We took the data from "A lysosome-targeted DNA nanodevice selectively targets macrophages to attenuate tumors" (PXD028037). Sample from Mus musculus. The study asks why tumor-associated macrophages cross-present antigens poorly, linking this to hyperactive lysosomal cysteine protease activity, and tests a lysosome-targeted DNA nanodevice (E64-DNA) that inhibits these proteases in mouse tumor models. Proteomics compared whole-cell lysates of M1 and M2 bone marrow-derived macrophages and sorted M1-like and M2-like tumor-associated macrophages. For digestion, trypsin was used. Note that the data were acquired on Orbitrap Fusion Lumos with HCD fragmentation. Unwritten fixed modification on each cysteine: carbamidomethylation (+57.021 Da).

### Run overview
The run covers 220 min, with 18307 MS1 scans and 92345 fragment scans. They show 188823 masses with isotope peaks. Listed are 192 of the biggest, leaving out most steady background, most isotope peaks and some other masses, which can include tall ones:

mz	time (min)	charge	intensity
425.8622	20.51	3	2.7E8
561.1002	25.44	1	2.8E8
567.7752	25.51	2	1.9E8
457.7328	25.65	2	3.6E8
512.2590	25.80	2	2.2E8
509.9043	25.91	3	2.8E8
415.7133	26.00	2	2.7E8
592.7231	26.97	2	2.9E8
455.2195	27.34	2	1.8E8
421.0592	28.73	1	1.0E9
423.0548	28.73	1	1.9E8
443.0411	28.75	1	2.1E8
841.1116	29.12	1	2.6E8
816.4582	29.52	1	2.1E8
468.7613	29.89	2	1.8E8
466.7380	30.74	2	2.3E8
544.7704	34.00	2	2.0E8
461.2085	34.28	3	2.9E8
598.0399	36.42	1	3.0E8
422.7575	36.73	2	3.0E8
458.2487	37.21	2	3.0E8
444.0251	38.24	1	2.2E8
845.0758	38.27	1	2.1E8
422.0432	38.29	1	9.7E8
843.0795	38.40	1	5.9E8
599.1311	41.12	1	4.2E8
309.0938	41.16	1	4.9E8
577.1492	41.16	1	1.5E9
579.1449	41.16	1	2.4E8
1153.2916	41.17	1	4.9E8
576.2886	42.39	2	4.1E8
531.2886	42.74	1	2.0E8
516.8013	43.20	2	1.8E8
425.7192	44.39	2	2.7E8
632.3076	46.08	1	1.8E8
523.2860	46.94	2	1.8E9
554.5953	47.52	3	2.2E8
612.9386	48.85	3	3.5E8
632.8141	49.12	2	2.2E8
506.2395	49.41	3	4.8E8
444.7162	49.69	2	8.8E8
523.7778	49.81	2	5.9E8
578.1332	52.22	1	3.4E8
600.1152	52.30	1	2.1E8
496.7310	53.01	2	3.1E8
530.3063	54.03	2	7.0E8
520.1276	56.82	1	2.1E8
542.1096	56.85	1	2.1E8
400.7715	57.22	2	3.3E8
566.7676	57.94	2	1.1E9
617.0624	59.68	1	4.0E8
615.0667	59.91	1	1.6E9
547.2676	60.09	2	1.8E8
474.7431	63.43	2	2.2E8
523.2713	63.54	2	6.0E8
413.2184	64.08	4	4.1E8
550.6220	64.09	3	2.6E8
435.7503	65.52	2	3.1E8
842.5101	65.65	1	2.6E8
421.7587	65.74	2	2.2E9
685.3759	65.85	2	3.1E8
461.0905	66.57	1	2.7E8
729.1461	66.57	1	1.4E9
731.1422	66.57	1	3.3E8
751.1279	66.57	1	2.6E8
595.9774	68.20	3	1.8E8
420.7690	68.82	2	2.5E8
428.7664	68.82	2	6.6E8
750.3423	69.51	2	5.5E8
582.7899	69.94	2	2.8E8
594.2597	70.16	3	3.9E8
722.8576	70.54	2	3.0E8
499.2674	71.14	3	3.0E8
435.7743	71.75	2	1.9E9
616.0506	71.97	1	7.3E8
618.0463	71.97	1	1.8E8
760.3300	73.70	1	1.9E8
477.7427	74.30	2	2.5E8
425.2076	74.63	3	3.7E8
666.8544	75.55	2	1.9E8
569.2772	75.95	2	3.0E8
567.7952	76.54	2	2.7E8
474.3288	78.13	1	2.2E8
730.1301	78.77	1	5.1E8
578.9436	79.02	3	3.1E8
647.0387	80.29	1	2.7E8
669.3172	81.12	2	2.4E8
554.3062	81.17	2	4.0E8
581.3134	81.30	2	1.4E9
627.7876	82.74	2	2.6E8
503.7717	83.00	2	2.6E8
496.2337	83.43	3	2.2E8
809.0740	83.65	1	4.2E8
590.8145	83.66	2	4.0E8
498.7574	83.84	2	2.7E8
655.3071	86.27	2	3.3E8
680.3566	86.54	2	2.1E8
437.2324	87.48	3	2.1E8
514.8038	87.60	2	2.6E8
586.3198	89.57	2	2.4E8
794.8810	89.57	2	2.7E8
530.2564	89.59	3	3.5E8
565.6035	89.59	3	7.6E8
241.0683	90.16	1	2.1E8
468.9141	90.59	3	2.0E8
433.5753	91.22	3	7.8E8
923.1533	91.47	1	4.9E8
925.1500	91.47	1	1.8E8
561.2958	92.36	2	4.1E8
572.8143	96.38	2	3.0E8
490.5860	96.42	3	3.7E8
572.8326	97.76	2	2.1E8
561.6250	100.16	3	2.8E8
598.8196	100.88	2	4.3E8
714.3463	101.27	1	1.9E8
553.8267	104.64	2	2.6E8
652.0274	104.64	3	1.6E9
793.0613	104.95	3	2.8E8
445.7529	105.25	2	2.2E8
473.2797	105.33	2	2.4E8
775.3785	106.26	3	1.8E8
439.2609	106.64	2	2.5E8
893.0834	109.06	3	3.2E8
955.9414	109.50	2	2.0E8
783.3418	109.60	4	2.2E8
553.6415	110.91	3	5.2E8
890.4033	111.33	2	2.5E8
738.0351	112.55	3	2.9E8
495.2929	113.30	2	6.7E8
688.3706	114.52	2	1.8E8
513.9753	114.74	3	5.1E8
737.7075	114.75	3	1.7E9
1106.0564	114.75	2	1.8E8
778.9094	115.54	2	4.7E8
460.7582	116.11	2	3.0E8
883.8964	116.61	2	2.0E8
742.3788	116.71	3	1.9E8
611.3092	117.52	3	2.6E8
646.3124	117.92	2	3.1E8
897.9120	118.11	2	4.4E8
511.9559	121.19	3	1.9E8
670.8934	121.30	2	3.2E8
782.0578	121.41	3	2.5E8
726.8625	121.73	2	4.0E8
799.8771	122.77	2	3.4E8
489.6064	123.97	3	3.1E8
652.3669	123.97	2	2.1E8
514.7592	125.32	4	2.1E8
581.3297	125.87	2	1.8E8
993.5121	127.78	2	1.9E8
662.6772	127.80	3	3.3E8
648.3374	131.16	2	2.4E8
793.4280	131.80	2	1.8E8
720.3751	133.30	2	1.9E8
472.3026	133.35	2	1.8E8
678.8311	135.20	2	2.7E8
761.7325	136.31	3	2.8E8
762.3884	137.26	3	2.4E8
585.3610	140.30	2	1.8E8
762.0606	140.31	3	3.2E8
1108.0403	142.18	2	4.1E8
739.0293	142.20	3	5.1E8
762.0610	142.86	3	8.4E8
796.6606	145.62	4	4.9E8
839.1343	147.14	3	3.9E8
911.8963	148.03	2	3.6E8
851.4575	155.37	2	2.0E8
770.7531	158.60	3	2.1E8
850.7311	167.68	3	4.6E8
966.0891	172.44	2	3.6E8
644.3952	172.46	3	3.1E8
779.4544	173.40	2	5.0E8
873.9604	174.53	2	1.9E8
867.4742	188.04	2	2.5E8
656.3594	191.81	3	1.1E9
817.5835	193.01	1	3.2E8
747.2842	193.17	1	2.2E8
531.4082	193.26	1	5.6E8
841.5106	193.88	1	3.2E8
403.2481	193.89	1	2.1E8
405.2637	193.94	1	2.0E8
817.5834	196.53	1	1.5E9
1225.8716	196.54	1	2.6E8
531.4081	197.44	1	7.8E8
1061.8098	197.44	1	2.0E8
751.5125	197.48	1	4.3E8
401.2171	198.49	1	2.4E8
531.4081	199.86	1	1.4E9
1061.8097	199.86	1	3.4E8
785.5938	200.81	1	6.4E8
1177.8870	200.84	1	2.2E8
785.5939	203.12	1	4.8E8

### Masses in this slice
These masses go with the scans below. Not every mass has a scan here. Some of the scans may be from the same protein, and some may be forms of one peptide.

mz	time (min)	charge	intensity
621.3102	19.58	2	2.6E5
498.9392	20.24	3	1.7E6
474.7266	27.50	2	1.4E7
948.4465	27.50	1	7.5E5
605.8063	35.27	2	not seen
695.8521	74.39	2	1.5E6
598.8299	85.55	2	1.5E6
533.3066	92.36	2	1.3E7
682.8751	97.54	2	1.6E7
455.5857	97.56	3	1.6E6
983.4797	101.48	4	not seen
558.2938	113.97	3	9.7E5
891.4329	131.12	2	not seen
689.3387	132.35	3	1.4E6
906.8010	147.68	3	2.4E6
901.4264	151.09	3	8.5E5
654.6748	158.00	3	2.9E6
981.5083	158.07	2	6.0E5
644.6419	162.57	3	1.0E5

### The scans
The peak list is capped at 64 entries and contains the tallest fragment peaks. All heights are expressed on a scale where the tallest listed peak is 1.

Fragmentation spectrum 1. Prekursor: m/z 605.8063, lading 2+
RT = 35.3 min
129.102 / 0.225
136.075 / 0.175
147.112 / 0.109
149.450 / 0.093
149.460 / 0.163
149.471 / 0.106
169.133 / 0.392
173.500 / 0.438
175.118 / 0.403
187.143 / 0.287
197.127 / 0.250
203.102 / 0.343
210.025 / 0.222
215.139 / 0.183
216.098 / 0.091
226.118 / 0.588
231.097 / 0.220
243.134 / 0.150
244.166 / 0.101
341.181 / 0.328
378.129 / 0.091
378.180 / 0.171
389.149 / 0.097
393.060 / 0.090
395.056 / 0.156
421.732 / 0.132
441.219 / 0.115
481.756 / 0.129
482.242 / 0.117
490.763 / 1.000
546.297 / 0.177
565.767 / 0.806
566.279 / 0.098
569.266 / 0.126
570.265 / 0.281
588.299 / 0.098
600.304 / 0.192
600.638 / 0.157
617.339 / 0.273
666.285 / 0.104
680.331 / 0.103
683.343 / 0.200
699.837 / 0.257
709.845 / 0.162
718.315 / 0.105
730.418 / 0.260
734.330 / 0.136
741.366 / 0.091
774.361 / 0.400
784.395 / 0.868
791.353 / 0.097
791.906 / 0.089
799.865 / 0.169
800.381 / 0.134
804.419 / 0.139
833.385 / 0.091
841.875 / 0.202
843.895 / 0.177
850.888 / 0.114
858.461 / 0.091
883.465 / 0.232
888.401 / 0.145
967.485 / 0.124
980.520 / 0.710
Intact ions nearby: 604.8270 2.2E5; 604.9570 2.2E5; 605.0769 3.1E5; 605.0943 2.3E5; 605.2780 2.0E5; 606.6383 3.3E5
Top hit: TEPVTLEHER
ID confidence: 0.99
Protein: Lysophosphatidylserine lipase ABHD12 (Abhd12, Q99LR1)
Fragment annotation: y_8²⁺ = 490.763; y_6 = 784.395; y_8 = 980.520; y_1 = 175.118; a_2 = 203.102; y_4 = 570.265; y_7 = 883.465; b_2 = 231.097; y_5 = 683.343; y_8-H2O²⁺ = 481.756; y_8-NH3²⁺ = 482.242; y_3 = 441.219

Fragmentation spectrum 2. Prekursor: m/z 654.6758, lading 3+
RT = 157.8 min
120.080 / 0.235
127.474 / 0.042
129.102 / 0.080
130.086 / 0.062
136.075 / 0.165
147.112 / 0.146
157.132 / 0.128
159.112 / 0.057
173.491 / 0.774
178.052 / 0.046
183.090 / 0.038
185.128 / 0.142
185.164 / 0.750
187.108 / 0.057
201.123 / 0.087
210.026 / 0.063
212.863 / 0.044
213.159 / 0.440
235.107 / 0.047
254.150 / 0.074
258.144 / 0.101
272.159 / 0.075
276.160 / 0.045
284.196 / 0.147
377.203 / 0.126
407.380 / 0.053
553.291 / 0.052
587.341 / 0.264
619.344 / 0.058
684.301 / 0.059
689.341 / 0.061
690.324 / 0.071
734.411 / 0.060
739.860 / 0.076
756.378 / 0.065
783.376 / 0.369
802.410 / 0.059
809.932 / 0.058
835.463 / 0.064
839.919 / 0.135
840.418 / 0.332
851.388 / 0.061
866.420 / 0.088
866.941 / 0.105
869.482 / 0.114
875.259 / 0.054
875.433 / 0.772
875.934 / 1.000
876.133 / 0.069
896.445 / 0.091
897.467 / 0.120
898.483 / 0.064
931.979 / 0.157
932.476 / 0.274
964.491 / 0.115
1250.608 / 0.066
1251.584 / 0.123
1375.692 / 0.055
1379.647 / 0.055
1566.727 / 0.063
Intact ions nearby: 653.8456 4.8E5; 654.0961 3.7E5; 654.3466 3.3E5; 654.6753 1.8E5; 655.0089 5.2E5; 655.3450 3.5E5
Top hit: VLALSVETEYTFPLTEK plus a sodium ion in place of a proton (+21.982 Da), site not determined
ID confidence: 0.90
Protein: Large ribosomal subunit protein uL10 (Rplp0, P14869)
Fragment annotation: y_15²⁺+i = 875.934; y_15²⁺ = 875.433; a_2 = 185.164; b_2 = 213.159; y_13²⁺ = 783.376; y_16²⁺+i = 932.476; y_5 = 587.341; F immonium = 120.080; Y immonium = 136.075; y_16²⁺ = 931.979; b_3 = 284.196; y_1 = 147.112; internal-LA = 185.128; y_14²⁺ = 839.919; y_3 = 377.203; b_9 = 964.491; y_2-H2O = 258.144; y_15-H2O²⁺ = 866.420; internal-LS = 201.123; y_1-H2O = 129.102; y_12²⁺ = 739.860; y_11²⁺ = 690.324; b_8 = 835.463; y_1-NH3 = 130.086; b_7 = 734.411; internal-SV = 187.108; internal-SV-CO = 159.112; b_12 = 1375.692; y_11 = 1379.647; y_2 = 276.160

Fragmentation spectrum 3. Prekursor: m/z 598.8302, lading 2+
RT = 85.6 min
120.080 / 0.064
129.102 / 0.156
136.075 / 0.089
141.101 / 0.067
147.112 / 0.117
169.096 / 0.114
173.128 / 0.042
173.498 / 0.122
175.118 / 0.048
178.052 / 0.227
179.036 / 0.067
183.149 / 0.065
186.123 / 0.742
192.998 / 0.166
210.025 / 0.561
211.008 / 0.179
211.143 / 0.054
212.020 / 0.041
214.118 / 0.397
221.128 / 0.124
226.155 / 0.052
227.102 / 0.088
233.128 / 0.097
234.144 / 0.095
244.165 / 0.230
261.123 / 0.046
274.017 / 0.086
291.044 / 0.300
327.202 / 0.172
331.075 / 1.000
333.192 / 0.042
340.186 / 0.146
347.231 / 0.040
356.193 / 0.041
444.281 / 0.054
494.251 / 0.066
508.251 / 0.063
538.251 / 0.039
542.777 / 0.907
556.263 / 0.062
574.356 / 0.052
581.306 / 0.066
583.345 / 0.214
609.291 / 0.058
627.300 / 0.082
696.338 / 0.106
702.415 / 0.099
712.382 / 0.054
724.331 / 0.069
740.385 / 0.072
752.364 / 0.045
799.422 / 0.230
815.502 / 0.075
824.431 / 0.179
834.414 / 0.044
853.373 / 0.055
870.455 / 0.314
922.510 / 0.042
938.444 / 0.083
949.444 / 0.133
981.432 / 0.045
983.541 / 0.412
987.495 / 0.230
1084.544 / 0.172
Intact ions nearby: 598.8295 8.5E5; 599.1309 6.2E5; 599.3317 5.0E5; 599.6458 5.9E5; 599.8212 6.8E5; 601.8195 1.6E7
Top hit: NVLASEPEIPK
ID confidence: 0.99
Protein: Adenylate kinase 2, mitochondrial (Ak2, Q9WTP6)
Fragment annotation: a_2 = 186.123; y_9 = 983.541; b_2 = 214.118; y_8 = 870.455; y_2 = 244.165; y_7 = 799.422; y_5 = 583.345; b_3 = 327.202; y_1-H2O = 129.102; internal-PEI = 340.186; y_1 = 147.112; y_6 = 712.382; y_2-H2O = 226.155

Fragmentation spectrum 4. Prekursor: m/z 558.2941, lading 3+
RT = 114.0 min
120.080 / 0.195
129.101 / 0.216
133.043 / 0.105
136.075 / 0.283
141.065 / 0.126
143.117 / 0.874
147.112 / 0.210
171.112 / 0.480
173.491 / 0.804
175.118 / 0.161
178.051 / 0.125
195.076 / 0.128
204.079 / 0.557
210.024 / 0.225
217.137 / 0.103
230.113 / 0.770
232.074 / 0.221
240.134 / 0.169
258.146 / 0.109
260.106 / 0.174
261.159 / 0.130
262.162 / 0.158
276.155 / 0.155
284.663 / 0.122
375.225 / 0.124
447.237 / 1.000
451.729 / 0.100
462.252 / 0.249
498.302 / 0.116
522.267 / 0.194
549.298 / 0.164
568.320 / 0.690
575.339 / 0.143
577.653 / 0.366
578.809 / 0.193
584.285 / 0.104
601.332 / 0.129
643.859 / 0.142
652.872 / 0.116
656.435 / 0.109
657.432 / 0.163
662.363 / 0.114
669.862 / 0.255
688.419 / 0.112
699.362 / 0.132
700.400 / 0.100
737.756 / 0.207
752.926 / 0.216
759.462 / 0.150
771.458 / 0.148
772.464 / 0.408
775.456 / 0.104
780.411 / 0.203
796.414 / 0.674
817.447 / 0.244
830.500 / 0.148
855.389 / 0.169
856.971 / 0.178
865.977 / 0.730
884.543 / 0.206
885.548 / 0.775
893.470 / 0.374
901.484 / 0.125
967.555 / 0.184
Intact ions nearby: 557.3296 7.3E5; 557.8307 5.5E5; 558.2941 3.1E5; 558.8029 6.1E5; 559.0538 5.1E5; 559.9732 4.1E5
Top hit: AVQPVPGMPPMPQAPR
ID confidence: 0.90
Protein: U1 small nuclear ribonucleoprotein A (Snrpa, Q62189)
Fragment annotation: y_8²⁺ = 447.237; a_2 = 143.117; y_5 = 568.320; y_7 = 796.414; b_2 = 171.112; y_8 = 893.470; b_8 = 780.411; y_1 = 175.118; y_5-NH3²⁺ = 276.155; y_6 = 699.362; y_5²⁺ = 284.663

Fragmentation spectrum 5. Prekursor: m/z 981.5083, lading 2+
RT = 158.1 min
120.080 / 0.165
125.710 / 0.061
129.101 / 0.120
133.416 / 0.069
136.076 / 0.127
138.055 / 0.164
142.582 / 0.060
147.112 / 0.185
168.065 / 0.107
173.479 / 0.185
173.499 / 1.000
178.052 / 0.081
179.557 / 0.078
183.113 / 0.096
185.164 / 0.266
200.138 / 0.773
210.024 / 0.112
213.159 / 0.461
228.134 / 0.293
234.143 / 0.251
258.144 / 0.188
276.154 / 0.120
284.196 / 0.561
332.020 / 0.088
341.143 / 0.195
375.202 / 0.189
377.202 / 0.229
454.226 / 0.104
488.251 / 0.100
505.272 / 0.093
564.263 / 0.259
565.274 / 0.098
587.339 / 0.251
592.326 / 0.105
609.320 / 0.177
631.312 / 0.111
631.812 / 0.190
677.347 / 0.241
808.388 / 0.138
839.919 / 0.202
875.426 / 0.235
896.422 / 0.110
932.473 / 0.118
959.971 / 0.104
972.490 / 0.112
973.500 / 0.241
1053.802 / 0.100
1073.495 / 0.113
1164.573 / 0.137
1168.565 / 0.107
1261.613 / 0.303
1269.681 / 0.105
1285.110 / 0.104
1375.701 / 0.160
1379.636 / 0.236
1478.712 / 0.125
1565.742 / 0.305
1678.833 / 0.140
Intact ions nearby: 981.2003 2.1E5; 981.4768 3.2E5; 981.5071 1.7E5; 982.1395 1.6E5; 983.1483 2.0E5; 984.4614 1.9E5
The same neutral mass as scan 2, in a different charge state and at about the same time. The peaks in common include scan 2's b_12, y_1, y_2, y_3, y_5, y_11, y_14²⁺ and y_15²⁺.
Top hit: VLALSVETEYTFPLTEK + a sodium ion in place of a proton (+21.982 Da) (site open)
ID confidence: 0.90
Protein: Large ribosomal subunit protein uL10 (Rplp0, P14869)
Fragment annotation: b_3 = 284.196; b_2 = 213.159; y_13 = 1565.742; a_2 = 185.164; y_5 = 587.339; y_11 = 1379.636; y_15²⁺ = 875.426; y_3 = 377.202; y_14²⁺ = 839.919; y_2-H2O = 258.144; y_1 = 147.112; F immonium = 120.080; b_12 = 1375.701; y_14 = 1678.833; Y immonium = 136.076; y_12 = 1478.712; y_2 = 276.154; y_1-H2O = 129.101; parent-H2O²⁺ = 972.490

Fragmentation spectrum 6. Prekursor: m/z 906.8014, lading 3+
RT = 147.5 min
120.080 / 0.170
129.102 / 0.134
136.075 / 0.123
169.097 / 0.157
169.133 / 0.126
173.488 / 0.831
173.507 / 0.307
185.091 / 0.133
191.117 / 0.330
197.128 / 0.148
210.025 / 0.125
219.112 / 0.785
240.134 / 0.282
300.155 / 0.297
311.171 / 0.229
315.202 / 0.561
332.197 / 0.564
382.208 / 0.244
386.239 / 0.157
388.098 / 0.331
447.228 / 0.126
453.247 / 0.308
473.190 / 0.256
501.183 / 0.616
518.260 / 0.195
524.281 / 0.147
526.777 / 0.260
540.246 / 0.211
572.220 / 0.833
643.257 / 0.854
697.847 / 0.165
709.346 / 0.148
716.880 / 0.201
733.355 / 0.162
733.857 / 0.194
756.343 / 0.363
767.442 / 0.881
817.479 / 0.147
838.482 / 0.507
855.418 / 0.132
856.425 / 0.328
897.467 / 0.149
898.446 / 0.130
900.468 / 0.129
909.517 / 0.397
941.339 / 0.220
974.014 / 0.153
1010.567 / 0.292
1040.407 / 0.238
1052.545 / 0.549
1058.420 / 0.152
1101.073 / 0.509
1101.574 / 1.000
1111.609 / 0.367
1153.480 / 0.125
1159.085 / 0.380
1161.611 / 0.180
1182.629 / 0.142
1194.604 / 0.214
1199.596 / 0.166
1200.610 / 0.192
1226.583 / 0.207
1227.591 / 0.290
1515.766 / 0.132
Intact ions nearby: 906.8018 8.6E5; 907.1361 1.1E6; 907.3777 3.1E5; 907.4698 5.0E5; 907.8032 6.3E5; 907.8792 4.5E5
Top hit: unassigned

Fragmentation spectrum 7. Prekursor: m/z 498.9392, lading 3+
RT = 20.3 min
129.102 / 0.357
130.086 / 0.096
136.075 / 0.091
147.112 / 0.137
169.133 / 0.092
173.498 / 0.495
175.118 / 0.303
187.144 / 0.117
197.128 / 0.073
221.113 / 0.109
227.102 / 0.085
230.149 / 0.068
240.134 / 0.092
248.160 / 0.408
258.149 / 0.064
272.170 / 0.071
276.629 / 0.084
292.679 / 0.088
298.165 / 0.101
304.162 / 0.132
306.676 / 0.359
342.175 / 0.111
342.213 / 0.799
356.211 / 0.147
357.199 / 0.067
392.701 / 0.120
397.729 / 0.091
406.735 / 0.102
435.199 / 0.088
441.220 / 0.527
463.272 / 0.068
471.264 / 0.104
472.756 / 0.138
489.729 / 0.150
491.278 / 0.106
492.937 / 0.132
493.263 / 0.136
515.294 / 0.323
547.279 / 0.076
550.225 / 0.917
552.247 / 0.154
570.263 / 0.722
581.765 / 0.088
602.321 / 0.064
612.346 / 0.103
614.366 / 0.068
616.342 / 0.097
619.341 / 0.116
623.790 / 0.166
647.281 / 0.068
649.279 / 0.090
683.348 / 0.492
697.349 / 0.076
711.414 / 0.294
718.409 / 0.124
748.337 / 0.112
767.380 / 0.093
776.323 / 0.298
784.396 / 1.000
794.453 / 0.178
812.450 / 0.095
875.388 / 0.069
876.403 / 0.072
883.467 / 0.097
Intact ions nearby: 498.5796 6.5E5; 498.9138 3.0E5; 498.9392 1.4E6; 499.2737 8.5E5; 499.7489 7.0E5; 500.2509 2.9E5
Against scan 1, the neutral mass is about 284.20 Da heavier. Shared peaks include scan 1's y_1, y_3, y_4, y_5, y_6 and y_7. Shifted by that mass: that scan's b_2 to 515.294 (b_4 here).
Top hit: KRTEPVTLEHER
ID confidence: 0.99
Protein: Lysophosphatidylserine lipase ABHD12 (Abhd12, Q99LR1)
Fragment annotation: y_6 = 784.396; y_4 = 570.263; y_3 = 441.220; y_5 = 683.348; b_5²⁺ = 306.676; b_4 = 515.294; y_1 = 175.118; b_6 = 711.414; b_7-H2O = 794.453; y_4-H2O = 552.247; b_6²⁺ = 356.211; parent-NH3³⁺ = 493.263; parent-H2O³⁺ = 492.937; y_2 = 304.162; y_6²⁺ = 392.701; y_5²⁺ = 342.175; y_3²⁺ = 221.113; b_5 = 612.346; b_7²⁺ = 406.735; b_5-NH3²⁺ = 298.165; y_7 = 883.467; b_7 = 812.450; internal-PV-CO = 169.133; b_7-H2O²⁺ = 397.729; internal-EP = 227.102; y_4-H2O²⁺ = 276.629; internal-PV = 197.128; b_8²⁺ = 463.272; b_4²⁺ = 258.149
Likely co-fragmented peptide: RYDDPEVQKDTK (3+, m/z 498.58): y_1 = 147.112; y_2 = 248.160; b_3 = 435.199; b_4 = 550.225; y_5 = 619.341; b_5 = 647.281; y_6 = 718.409; b_6 = 776.323; b_7 = 875.388

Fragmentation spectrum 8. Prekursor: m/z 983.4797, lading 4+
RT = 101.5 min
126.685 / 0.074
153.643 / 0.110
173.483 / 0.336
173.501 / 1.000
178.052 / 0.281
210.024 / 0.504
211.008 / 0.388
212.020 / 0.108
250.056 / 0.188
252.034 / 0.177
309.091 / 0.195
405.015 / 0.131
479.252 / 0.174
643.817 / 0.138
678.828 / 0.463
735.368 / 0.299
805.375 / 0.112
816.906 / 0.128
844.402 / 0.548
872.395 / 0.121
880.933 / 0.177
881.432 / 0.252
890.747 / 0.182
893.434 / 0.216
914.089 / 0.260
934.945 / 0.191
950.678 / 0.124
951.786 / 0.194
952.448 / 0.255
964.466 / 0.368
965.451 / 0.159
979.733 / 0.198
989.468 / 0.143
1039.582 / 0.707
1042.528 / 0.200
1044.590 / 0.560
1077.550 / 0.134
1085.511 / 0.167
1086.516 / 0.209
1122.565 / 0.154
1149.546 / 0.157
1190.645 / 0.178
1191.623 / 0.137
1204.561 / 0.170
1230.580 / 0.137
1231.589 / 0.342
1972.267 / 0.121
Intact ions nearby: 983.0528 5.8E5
Top hit: LQGHEGPVCAVHAIYQSGPSEGEQHALIASAASDSTVR as its M+1 isotope
ID confidence: 0.60
Close rivals: none of these, probability 0.40
Protein: Elongator complex protein 2 (Elp2, Q91WG4), if the peptide is right
Fragment annotation: b_13²⁺ = 678.828; y_10 = 964.466; y_7 = 735.368; b_26³⁺ = 914.089; b_16²⁺+i = 881.432; y_9 = 893.434; b_27³⁺ = 951.786; y_12 = 1190.645; b_16²⁺ = 880.933; y_22²⁺ = 1085.511; y_23²⁺ = 1149.546; y_33³⁺ = 1122.565; b_28³⁺ = 989.468; y_11 = 1077.550; b_15²⁺ = 816.906

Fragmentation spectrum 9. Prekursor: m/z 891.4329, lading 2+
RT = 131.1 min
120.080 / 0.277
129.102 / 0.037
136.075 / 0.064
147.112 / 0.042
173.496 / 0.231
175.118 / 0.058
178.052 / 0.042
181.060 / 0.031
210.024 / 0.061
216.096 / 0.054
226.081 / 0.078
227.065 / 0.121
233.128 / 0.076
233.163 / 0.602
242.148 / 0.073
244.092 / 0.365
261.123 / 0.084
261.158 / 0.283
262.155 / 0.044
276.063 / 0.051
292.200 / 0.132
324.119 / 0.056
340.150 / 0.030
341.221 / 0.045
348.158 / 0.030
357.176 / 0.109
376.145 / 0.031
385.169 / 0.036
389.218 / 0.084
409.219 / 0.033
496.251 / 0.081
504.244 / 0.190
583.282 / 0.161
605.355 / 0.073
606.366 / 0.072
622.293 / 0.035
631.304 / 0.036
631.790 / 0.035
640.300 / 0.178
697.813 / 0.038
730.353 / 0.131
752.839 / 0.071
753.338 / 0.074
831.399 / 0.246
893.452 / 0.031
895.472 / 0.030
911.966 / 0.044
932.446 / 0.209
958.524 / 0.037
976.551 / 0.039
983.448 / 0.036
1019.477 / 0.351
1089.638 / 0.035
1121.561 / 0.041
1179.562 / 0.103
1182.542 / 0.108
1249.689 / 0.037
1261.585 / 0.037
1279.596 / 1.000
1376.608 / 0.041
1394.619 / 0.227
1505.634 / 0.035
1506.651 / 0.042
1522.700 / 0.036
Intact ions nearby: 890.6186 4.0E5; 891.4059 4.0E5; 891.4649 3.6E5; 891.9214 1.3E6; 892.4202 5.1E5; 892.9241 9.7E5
Top hit: none found

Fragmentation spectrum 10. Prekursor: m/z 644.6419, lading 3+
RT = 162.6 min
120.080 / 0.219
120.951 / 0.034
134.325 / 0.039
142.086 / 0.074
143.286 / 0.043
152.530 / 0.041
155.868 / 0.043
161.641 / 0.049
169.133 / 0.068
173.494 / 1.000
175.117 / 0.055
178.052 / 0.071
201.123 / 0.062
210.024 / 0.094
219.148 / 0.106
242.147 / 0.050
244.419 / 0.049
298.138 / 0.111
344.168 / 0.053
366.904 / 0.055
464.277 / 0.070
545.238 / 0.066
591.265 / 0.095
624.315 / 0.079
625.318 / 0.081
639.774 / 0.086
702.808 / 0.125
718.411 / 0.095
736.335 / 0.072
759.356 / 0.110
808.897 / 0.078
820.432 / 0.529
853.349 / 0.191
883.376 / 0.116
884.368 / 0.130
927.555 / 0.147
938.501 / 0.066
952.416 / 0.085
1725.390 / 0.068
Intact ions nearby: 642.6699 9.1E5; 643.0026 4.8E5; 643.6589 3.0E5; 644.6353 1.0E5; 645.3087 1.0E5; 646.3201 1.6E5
Top hit: [+42.0106]-VSSVLEVSHVFCCPNR
ID confidence: 0.99
Protein: Elongator complex protein 2 (Elp2, Q91WG4)
Fragment annotation: F immonium = 120.080; y_6 = 853.349; y_11²⁺ = 702.808; b_3-H2O = 298.138; y_12²⁺ = 759.356; y_7 = 952.416; y_13²⁺ = 808.897; b_1 = 142.086; y_8²⁺ = 545.238; a_2 = 201.123; y_1 = 175.117

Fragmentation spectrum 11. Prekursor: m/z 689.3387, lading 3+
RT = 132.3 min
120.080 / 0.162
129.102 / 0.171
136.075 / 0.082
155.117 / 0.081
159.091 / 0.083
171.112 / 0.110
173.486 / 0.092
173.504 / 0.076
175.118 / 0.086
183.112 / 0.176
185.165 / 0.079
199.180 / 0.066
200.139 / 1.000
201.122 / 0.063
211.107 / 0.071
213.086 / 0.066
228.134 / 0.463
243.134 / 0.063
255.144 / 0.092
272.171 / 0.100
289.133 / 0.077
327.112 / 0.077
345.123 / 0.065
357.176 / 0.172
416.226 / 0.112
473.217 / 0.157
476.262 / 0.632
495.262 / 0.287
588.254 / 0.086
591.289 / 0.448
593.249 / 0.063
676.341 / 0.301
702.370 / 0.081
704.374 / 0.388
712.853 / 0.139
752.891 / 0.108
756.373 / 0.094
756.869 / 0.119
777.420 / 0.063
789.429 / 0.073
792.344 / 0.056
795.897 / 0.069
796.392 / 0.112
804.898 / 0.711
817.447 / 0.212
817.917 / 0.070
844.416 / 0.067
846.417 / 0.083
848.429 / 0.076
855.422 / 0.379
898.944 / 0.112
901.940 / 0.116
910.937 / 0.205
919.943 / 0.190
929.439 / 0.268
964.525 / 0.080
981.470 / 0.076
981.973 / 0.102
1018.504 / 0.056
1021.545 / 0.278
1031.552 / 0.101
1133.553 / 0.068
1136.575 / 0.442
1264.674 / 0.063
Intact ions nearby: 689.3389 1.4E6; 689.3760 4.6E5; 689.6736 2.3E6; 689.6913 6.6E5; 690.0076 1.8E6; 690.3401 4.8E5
Top hit: NLETPSCKN[+0.9840]GFLLDGFPR
ID confidence: 0.99
Protein: Adenylate kinase 2, mitochondrial (Ak2, Q9WTP6)
Fragment annotation: a_2 = 200.139; y_14²⁺ = 804.898; y_4 = 476.262; b_2 = 228.134; y_5 = 591.289; y_10 = 1136.575; y_6 = 704.374; y_15²⁺ = 855.422; y_9 = 1021.545; y_7 = 817.447; y_16-H2O²⁺ = 910.937; y_16²⁺ = 919.943; b_3 = 357.176; F immonium = 120.080; internal-PSCK = 473.217; y_12²⁺ = 712.853; y_13²⁺+i = 756.869; y_14-NH3²⁺ = 796.392; y_2 = 272.171; y_13²⁺ = 756.373; y_2-NH3 = 255.144; y_1 = 175.118; y_15-H2O²⁺ = 846.417; y_8 = 964.525; internal-CK = 289.133; internal-PSC-H2O = 327.112; b_2-NH3 = 211.107; y_14-H2O²⁺ = 795.897; internal-PSC = 345.123; internal-LE = 243.134; y_11 = 1264.674

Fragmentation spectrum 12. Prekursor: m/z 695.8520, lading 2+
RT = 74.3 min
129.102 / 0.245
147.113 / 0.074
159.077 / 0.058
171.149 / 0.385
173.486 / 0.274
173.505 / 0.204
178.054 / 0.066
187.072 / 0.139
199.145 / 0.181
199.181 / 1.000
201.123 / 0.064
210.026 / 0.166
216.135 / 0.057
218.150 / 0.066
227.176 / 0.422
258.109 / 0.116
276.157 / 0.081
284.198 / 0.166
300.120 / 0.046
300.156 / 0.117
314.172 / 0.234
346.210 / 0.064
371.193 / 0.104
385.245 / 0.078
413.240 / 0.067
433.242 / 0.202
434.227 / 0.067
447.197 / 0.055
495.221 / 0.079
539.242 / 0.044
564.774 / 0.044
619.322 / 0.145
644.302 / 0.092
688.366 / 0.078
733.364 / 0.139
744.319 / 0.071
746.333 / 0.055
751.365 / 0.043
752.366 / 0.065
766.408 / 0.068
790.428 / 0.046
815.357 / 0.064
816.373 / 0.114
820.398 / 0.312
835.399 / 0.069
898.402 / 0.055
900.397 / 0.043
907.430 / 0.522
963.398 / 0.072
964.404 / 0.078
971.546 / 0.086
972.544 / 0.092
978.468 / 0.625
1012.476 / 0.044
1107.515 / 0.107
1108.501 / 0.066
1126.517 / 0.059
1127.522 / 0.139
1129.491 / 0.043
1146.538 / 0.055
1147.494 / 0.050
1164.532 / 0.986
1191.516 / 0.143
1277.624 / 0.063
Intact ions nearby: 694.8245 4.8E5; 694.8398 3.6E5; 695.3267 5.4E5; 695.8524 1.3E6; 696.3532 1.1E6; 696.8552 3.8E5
Top hit: LLGEASSNWSQAK
ID confidence: 0.99
Protein: Pleckstrin homology domain-containing family O member 1 (Plekho1, Q9JIY0)
Fragment annotation: a_2 = 199.181; y_11 = 1164.532; y_9 = 978.468; y_8 = 907.430; b_2 = 227.176; y_7 = 820.398; y_1-H2O = 129.102; y_4 = 433.242; b_3 = 284.198; y_5 = 619.322; y_6 = 733.364; internal-GE = 187.072; internal-LGE = 300.156; internal-GEA = 258.109; y_10 = 1107.515; internal-LGEA = 371.193; a_4 = 385.245; y_1 = 147.113; b_4 = 413.240; y_2 = 218.150; y_3 = 346.210; y_2-NH3 = 201.123; y_12 = 1277.624; internal-AS = 159.077

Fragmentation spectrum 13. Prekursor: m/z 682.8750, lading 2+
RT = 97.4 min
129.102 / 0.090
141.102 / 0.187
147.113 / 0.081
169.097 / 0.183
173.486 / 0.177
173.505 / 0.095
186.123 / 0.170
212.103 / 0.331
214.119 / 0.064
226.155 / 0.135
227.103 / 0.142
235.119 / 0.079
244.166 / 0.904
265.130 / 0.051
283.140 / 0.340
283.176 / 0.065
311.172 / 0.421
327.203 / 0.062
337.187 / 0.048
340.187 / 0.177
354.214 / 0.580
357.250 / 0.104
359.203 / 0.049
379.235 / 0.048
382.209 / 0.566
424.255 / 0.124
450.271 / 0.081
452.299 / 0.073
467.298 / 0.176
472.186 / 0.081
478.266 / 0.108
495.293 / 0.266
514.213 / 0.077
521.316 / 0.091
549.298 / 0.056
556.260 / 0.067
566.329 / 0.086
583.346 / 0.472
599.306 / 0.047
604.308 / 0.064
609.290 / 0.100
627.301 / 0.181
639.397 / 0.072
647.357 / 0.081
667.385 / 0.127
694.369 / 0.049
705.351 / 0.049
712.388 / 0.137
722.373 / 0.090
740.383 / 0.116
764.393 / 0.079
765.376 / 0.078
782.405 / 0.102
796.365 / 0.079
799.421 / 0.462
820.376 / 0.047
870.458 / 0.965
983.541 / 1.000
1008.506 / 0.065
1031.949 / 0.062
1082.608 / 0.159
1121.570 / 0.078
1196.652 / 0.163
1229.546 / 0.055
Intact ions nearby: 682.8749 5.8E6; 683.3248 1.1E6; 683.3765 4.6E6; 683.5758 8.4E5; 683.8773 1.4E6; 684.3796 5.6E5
Compared with scan 3, this peptide measures about 168.09 Da heavier. The peaks in common include scan 3's y_1, y_2, y_5, y_6, y_7, y_8 and y_9. Moved by the same mass: that scan's b_2 to 382.209 (b_4 here), b_3 to 495.293 (b_5 here).
Top hit: APNVLASEPEIPK
ID confidence: 0.99
Protein: Adenylate kinase 2, mitochondrial (Ak2, Q9WTP6)
Fragment annotation: y_9 = 983.541; y_8 = 870.458; y_2 = 244.166; a_4 = 354.214; b_4 = 382.209; y_5 = 583.346; y_7 = 799.421; internal-PNV = 311.172; b_3 = 283.140; internal-PN = 212.103; b_5 = 495.293; a_2 = 141.102; b_2 = 169.097; internal-PEI = 340.187; a_5 = 467.298; internal-NV-CO = 186.123; y_11 = 1196.652; y_10 = 1082.608; internal-EP = 227.103; y_6 = 712.388; y_2-H2O = 226.155; internal-PNVL = 424.255; b_5-NH3 = 478.266; y_3 = 357.250; b_8 = 782.405; y_1-H2O = 129.102; b_6 = 566.329; y_12²⁺ = 647.357; y_1 = 147.113; b_8-H2O = 764.393; b_8-NH3 = 765.376; b_10 = 1008.506; internal-NV = 214.119; internal-NVL = 327.203; b_6-NH3 = 549.298; b_3-H2O = 265.130
Likely co-fragmented peptide: RVPVSQPGMADPHQFFDDTSSAPSR (4+, m/z 683.07): y_3 = 359.203; b_4 = 452.299; y_6 = 604.308; b_6 = 667.385; y_7 = 705.351; y_8 = 820.376; y_11 = 1229.546

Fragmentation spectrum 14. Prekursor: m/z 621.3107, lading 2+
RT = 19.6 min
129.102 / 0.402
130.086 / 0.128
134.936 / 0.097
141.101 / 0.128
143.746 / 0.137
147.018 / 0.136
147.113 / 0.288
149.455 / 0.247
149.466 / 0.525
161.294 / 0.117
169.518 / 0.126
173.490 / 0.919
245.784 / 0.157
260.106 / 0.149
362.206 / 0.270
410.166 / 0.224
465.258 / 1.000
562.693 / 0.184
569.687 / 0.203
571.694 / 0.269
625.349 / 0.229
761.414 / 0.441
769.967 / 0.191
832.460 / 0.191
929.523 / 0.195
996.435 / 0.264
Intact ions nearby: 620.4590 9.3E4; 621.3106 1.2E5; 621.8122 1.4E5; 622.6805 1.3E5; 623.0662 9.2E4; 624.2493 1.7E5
Top hit: [-17.0265]-QNSPAGSKENVK
ID confidence: 0.90
Protein: Ataxin-2 (Atxn2, O70305)
Fragment annotation: y_9²⁺ = 465.258; y_7 = 761.414; y_1-H2O = 129.102; y_1 = 147.113; b_10 = 996.435; b_4 = 410.166; y_9 = 929.523; y_8 = 832.460; y_1-NH3 = 130.086

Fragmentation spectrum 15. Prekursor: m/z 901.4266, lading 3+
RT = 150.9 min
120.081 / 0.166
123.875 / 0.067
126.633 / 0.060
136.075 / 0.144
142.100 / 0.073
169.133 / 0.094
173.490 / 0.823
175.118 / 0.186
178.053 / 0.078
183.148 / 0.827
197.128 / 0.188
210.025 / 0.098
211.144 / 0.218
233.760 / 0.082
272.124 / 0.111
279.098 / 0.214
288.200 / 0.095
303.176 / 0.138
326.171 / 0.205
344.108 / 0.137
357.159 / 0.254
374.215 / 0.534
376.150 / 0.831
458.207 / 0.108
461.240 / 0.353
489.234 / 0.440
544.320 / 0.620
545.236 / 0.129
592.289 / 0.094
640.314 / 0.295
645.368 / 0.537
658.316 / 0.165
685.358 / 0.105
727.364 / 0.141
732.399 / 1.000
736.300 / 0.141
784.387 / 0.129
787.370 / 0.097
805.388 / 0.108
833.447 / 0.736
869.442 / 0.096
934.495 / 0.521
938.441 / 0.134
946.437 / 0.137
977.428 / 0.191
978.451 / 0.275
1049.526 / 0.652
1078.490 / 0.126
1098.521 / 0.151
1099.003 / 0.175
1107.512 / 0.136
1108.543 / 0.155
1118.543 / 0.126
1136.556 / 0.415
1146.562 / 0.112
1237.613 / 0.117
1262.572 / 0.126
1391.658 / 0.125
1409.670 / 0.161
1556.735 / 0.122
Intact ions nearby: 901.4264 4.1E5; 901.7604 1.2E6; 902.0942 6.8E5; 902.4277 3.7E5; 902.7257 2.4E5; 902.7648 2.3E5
Top hit: YDPIPVCTSLFGDTSDTTSTGLAQR
ID confidence: 0.99
Protein: Proteasome assembly chaperone 4 (Psmg4, P0C7N9)
Fragment annotation: y_7 = 732.399; b_3 = 376.150; internal-PI-CO = 183.148; y_8 = 833.447; y_10 = 1049.526; y_5 = 544.320; y_6 = 645.368; y_3 = 374.215; y_9 = 934.495; b_4 = 489.234; y_11 = 1136.556; a_4 = 461.240; internal-PVC = 357.159; internal-PI = 211.144; b_2 = 279.098; internal-DPI = 326.171; internal-PV = 197.128; y_1 = 175.118; y_21-NH3²⁺ = 1099.003; F immonium = 120.081; y_14 = 1409.670; y_21-H2O²⁺ = 1098.521; Y immonium = 136.075; y_2 = 303.176; b_8 = 946.437; y_21²⁺ = 1107.512; internal-PVCTS = 545.236; y_11-H2O = 1118.543; y_14-H2O = 1391.658; y_15 = 1556.735; y_12 = 1237.613; b_10 = 1146.562; internal-PVCT = 458.207; b_6 = 685.358; internal-PV-CO = 169.133

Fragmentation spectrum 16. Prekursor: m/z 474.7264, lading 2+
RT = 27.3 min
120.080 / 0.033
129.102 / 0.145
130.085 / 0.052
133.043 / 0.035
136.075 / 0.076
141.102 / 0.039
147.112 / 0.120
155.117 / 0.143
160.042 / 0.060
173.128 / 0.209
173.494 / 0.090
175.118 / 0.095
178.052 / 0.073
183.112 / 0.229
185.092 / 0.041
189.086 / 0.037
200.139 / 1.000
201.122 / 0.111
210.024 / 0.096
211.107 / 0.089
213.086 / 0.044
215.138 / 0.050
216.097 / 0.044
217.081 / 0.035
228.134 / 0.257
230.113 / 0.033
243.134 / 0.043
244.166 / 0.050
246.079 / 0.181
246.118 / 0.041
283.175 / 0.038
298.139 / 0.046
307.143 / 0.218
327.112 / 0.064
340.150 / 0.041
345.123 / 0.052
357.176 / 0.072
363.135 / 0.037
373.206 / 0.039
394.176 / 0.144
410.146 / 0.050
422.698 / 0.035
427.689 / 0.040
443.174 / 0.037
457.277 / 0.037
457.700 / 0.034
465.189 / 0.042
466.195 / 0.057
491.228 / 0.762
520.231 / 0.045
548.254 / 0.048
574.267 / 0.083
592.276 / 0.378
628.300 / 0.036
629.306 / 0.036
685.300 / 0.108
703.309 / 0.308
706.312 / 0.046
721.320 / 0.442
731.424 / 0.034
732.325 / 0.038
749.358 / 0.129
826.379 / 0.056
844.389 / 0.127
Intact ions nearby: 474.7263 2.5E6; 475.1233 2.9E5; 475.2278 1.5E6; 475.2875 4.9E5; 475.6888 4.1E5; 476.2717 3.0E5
Against scan 11, this peptide measures about 1117.56 Da lighter. The peaks in common include scan 11's b_2 and b_3. Moved by the same mass, divided by the ion's charge: scan 11's y_14²⁺ to 246.118 (y_4²⁺ here).
Top hit: NLETPSCK
ID confidence: 0.99
Protein: Adenylate kinase 2, mitochondrial (Ak2, Q9WTP6)
Fragment annotation: a_2 = 200.139; y_4 = 491.228; y_6 = 721.320; y_5 = 592.276; y_6-H2O = 703.309; b_2 = 228.134; y_2 = 307.143; y_1-H2O = 129.102; y_3 = 394.176; y_1 = 147.112; b_2-NH3 = 211.107; y_5-H2O = 574.267; b_3 = 357.176; internal-PSC-H2O = 327.112; y_1-NH3 = 130.085; internal-PSC = 345.123; internal-LE-CO = 215.138; internal-LE = 243.134; b_3-NH3 = 340.150; internal-PS = 185.092; y_4²⁺ = 246.118; C(cam) immonium = 133.043

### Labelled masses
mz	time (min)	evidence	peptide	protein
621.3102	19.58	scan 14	[-17.0265]-QNSPAGSKENVK	Atxn2
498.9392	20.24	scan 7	KRTEPVTLEHER	Abhd12
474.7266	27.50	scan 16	NLETPSCK	Ak2
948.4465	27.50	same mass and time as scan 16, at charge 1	NLETPSCK	Ak2
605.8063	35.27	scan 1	TEPVTLEHER	Abhd12
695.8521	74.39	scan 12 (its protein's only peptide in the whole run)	LLGEASSNWSQAK	Plekho1 (rests on one peptide)
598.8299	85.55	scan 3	NVLASEPEIPK	Ak2
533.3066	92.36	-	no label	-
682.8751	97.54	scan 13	APNVLASEPEIPK	Ak2
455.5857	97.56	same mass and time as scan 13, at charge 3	APNVLASEPEIPK	Ak2
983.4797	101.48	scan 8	LQGHEGPVCAVHAIYQSGPSEGEQHALIASAASDSTVR as its M+1 isotope (uncertain)	Elp2, if the peptide is right
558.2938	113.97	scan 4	AVQPVPGMPPMPQAPR	Snrpa
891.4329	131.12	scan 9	no label	-
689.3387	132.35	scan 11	NLETPSCKN[+0.9840]GFLLDGFPR	Ak2
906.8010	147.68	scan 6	no label	-
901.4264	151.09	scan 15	YDPIPVCTSLFGDTSDTTSTGLAQR	Psmg4
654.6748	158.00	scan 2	VLALSVETEYTFPLTEK, carrying a sodium ion in place of a proton (+21.982 Da) at an undetermined site	Rplp0
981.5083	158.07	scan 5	VLALSVETEYTFPLTEK + a sodium ion in place of a proton (+21.982 Da) (site open)	Rplp0
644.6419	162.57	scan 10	[+42.0106]-VSSVLEVSHVFCCPNR	Elp2

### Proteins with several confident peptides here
- Scans 1 and 7: 2 peptides of Lysophosphatidylserine lipase ABHD12 (Abhd12, Q99LR1). These scans cover residues 3-14 of its 398 residues.
- Scans 3, 11, 13 and 16: 4 peptides of Adenylate kinase 2, mitochondrial (Ak2, Q9WTP6). These scans cover residues 2-14 and 86-103 of its 239 residues.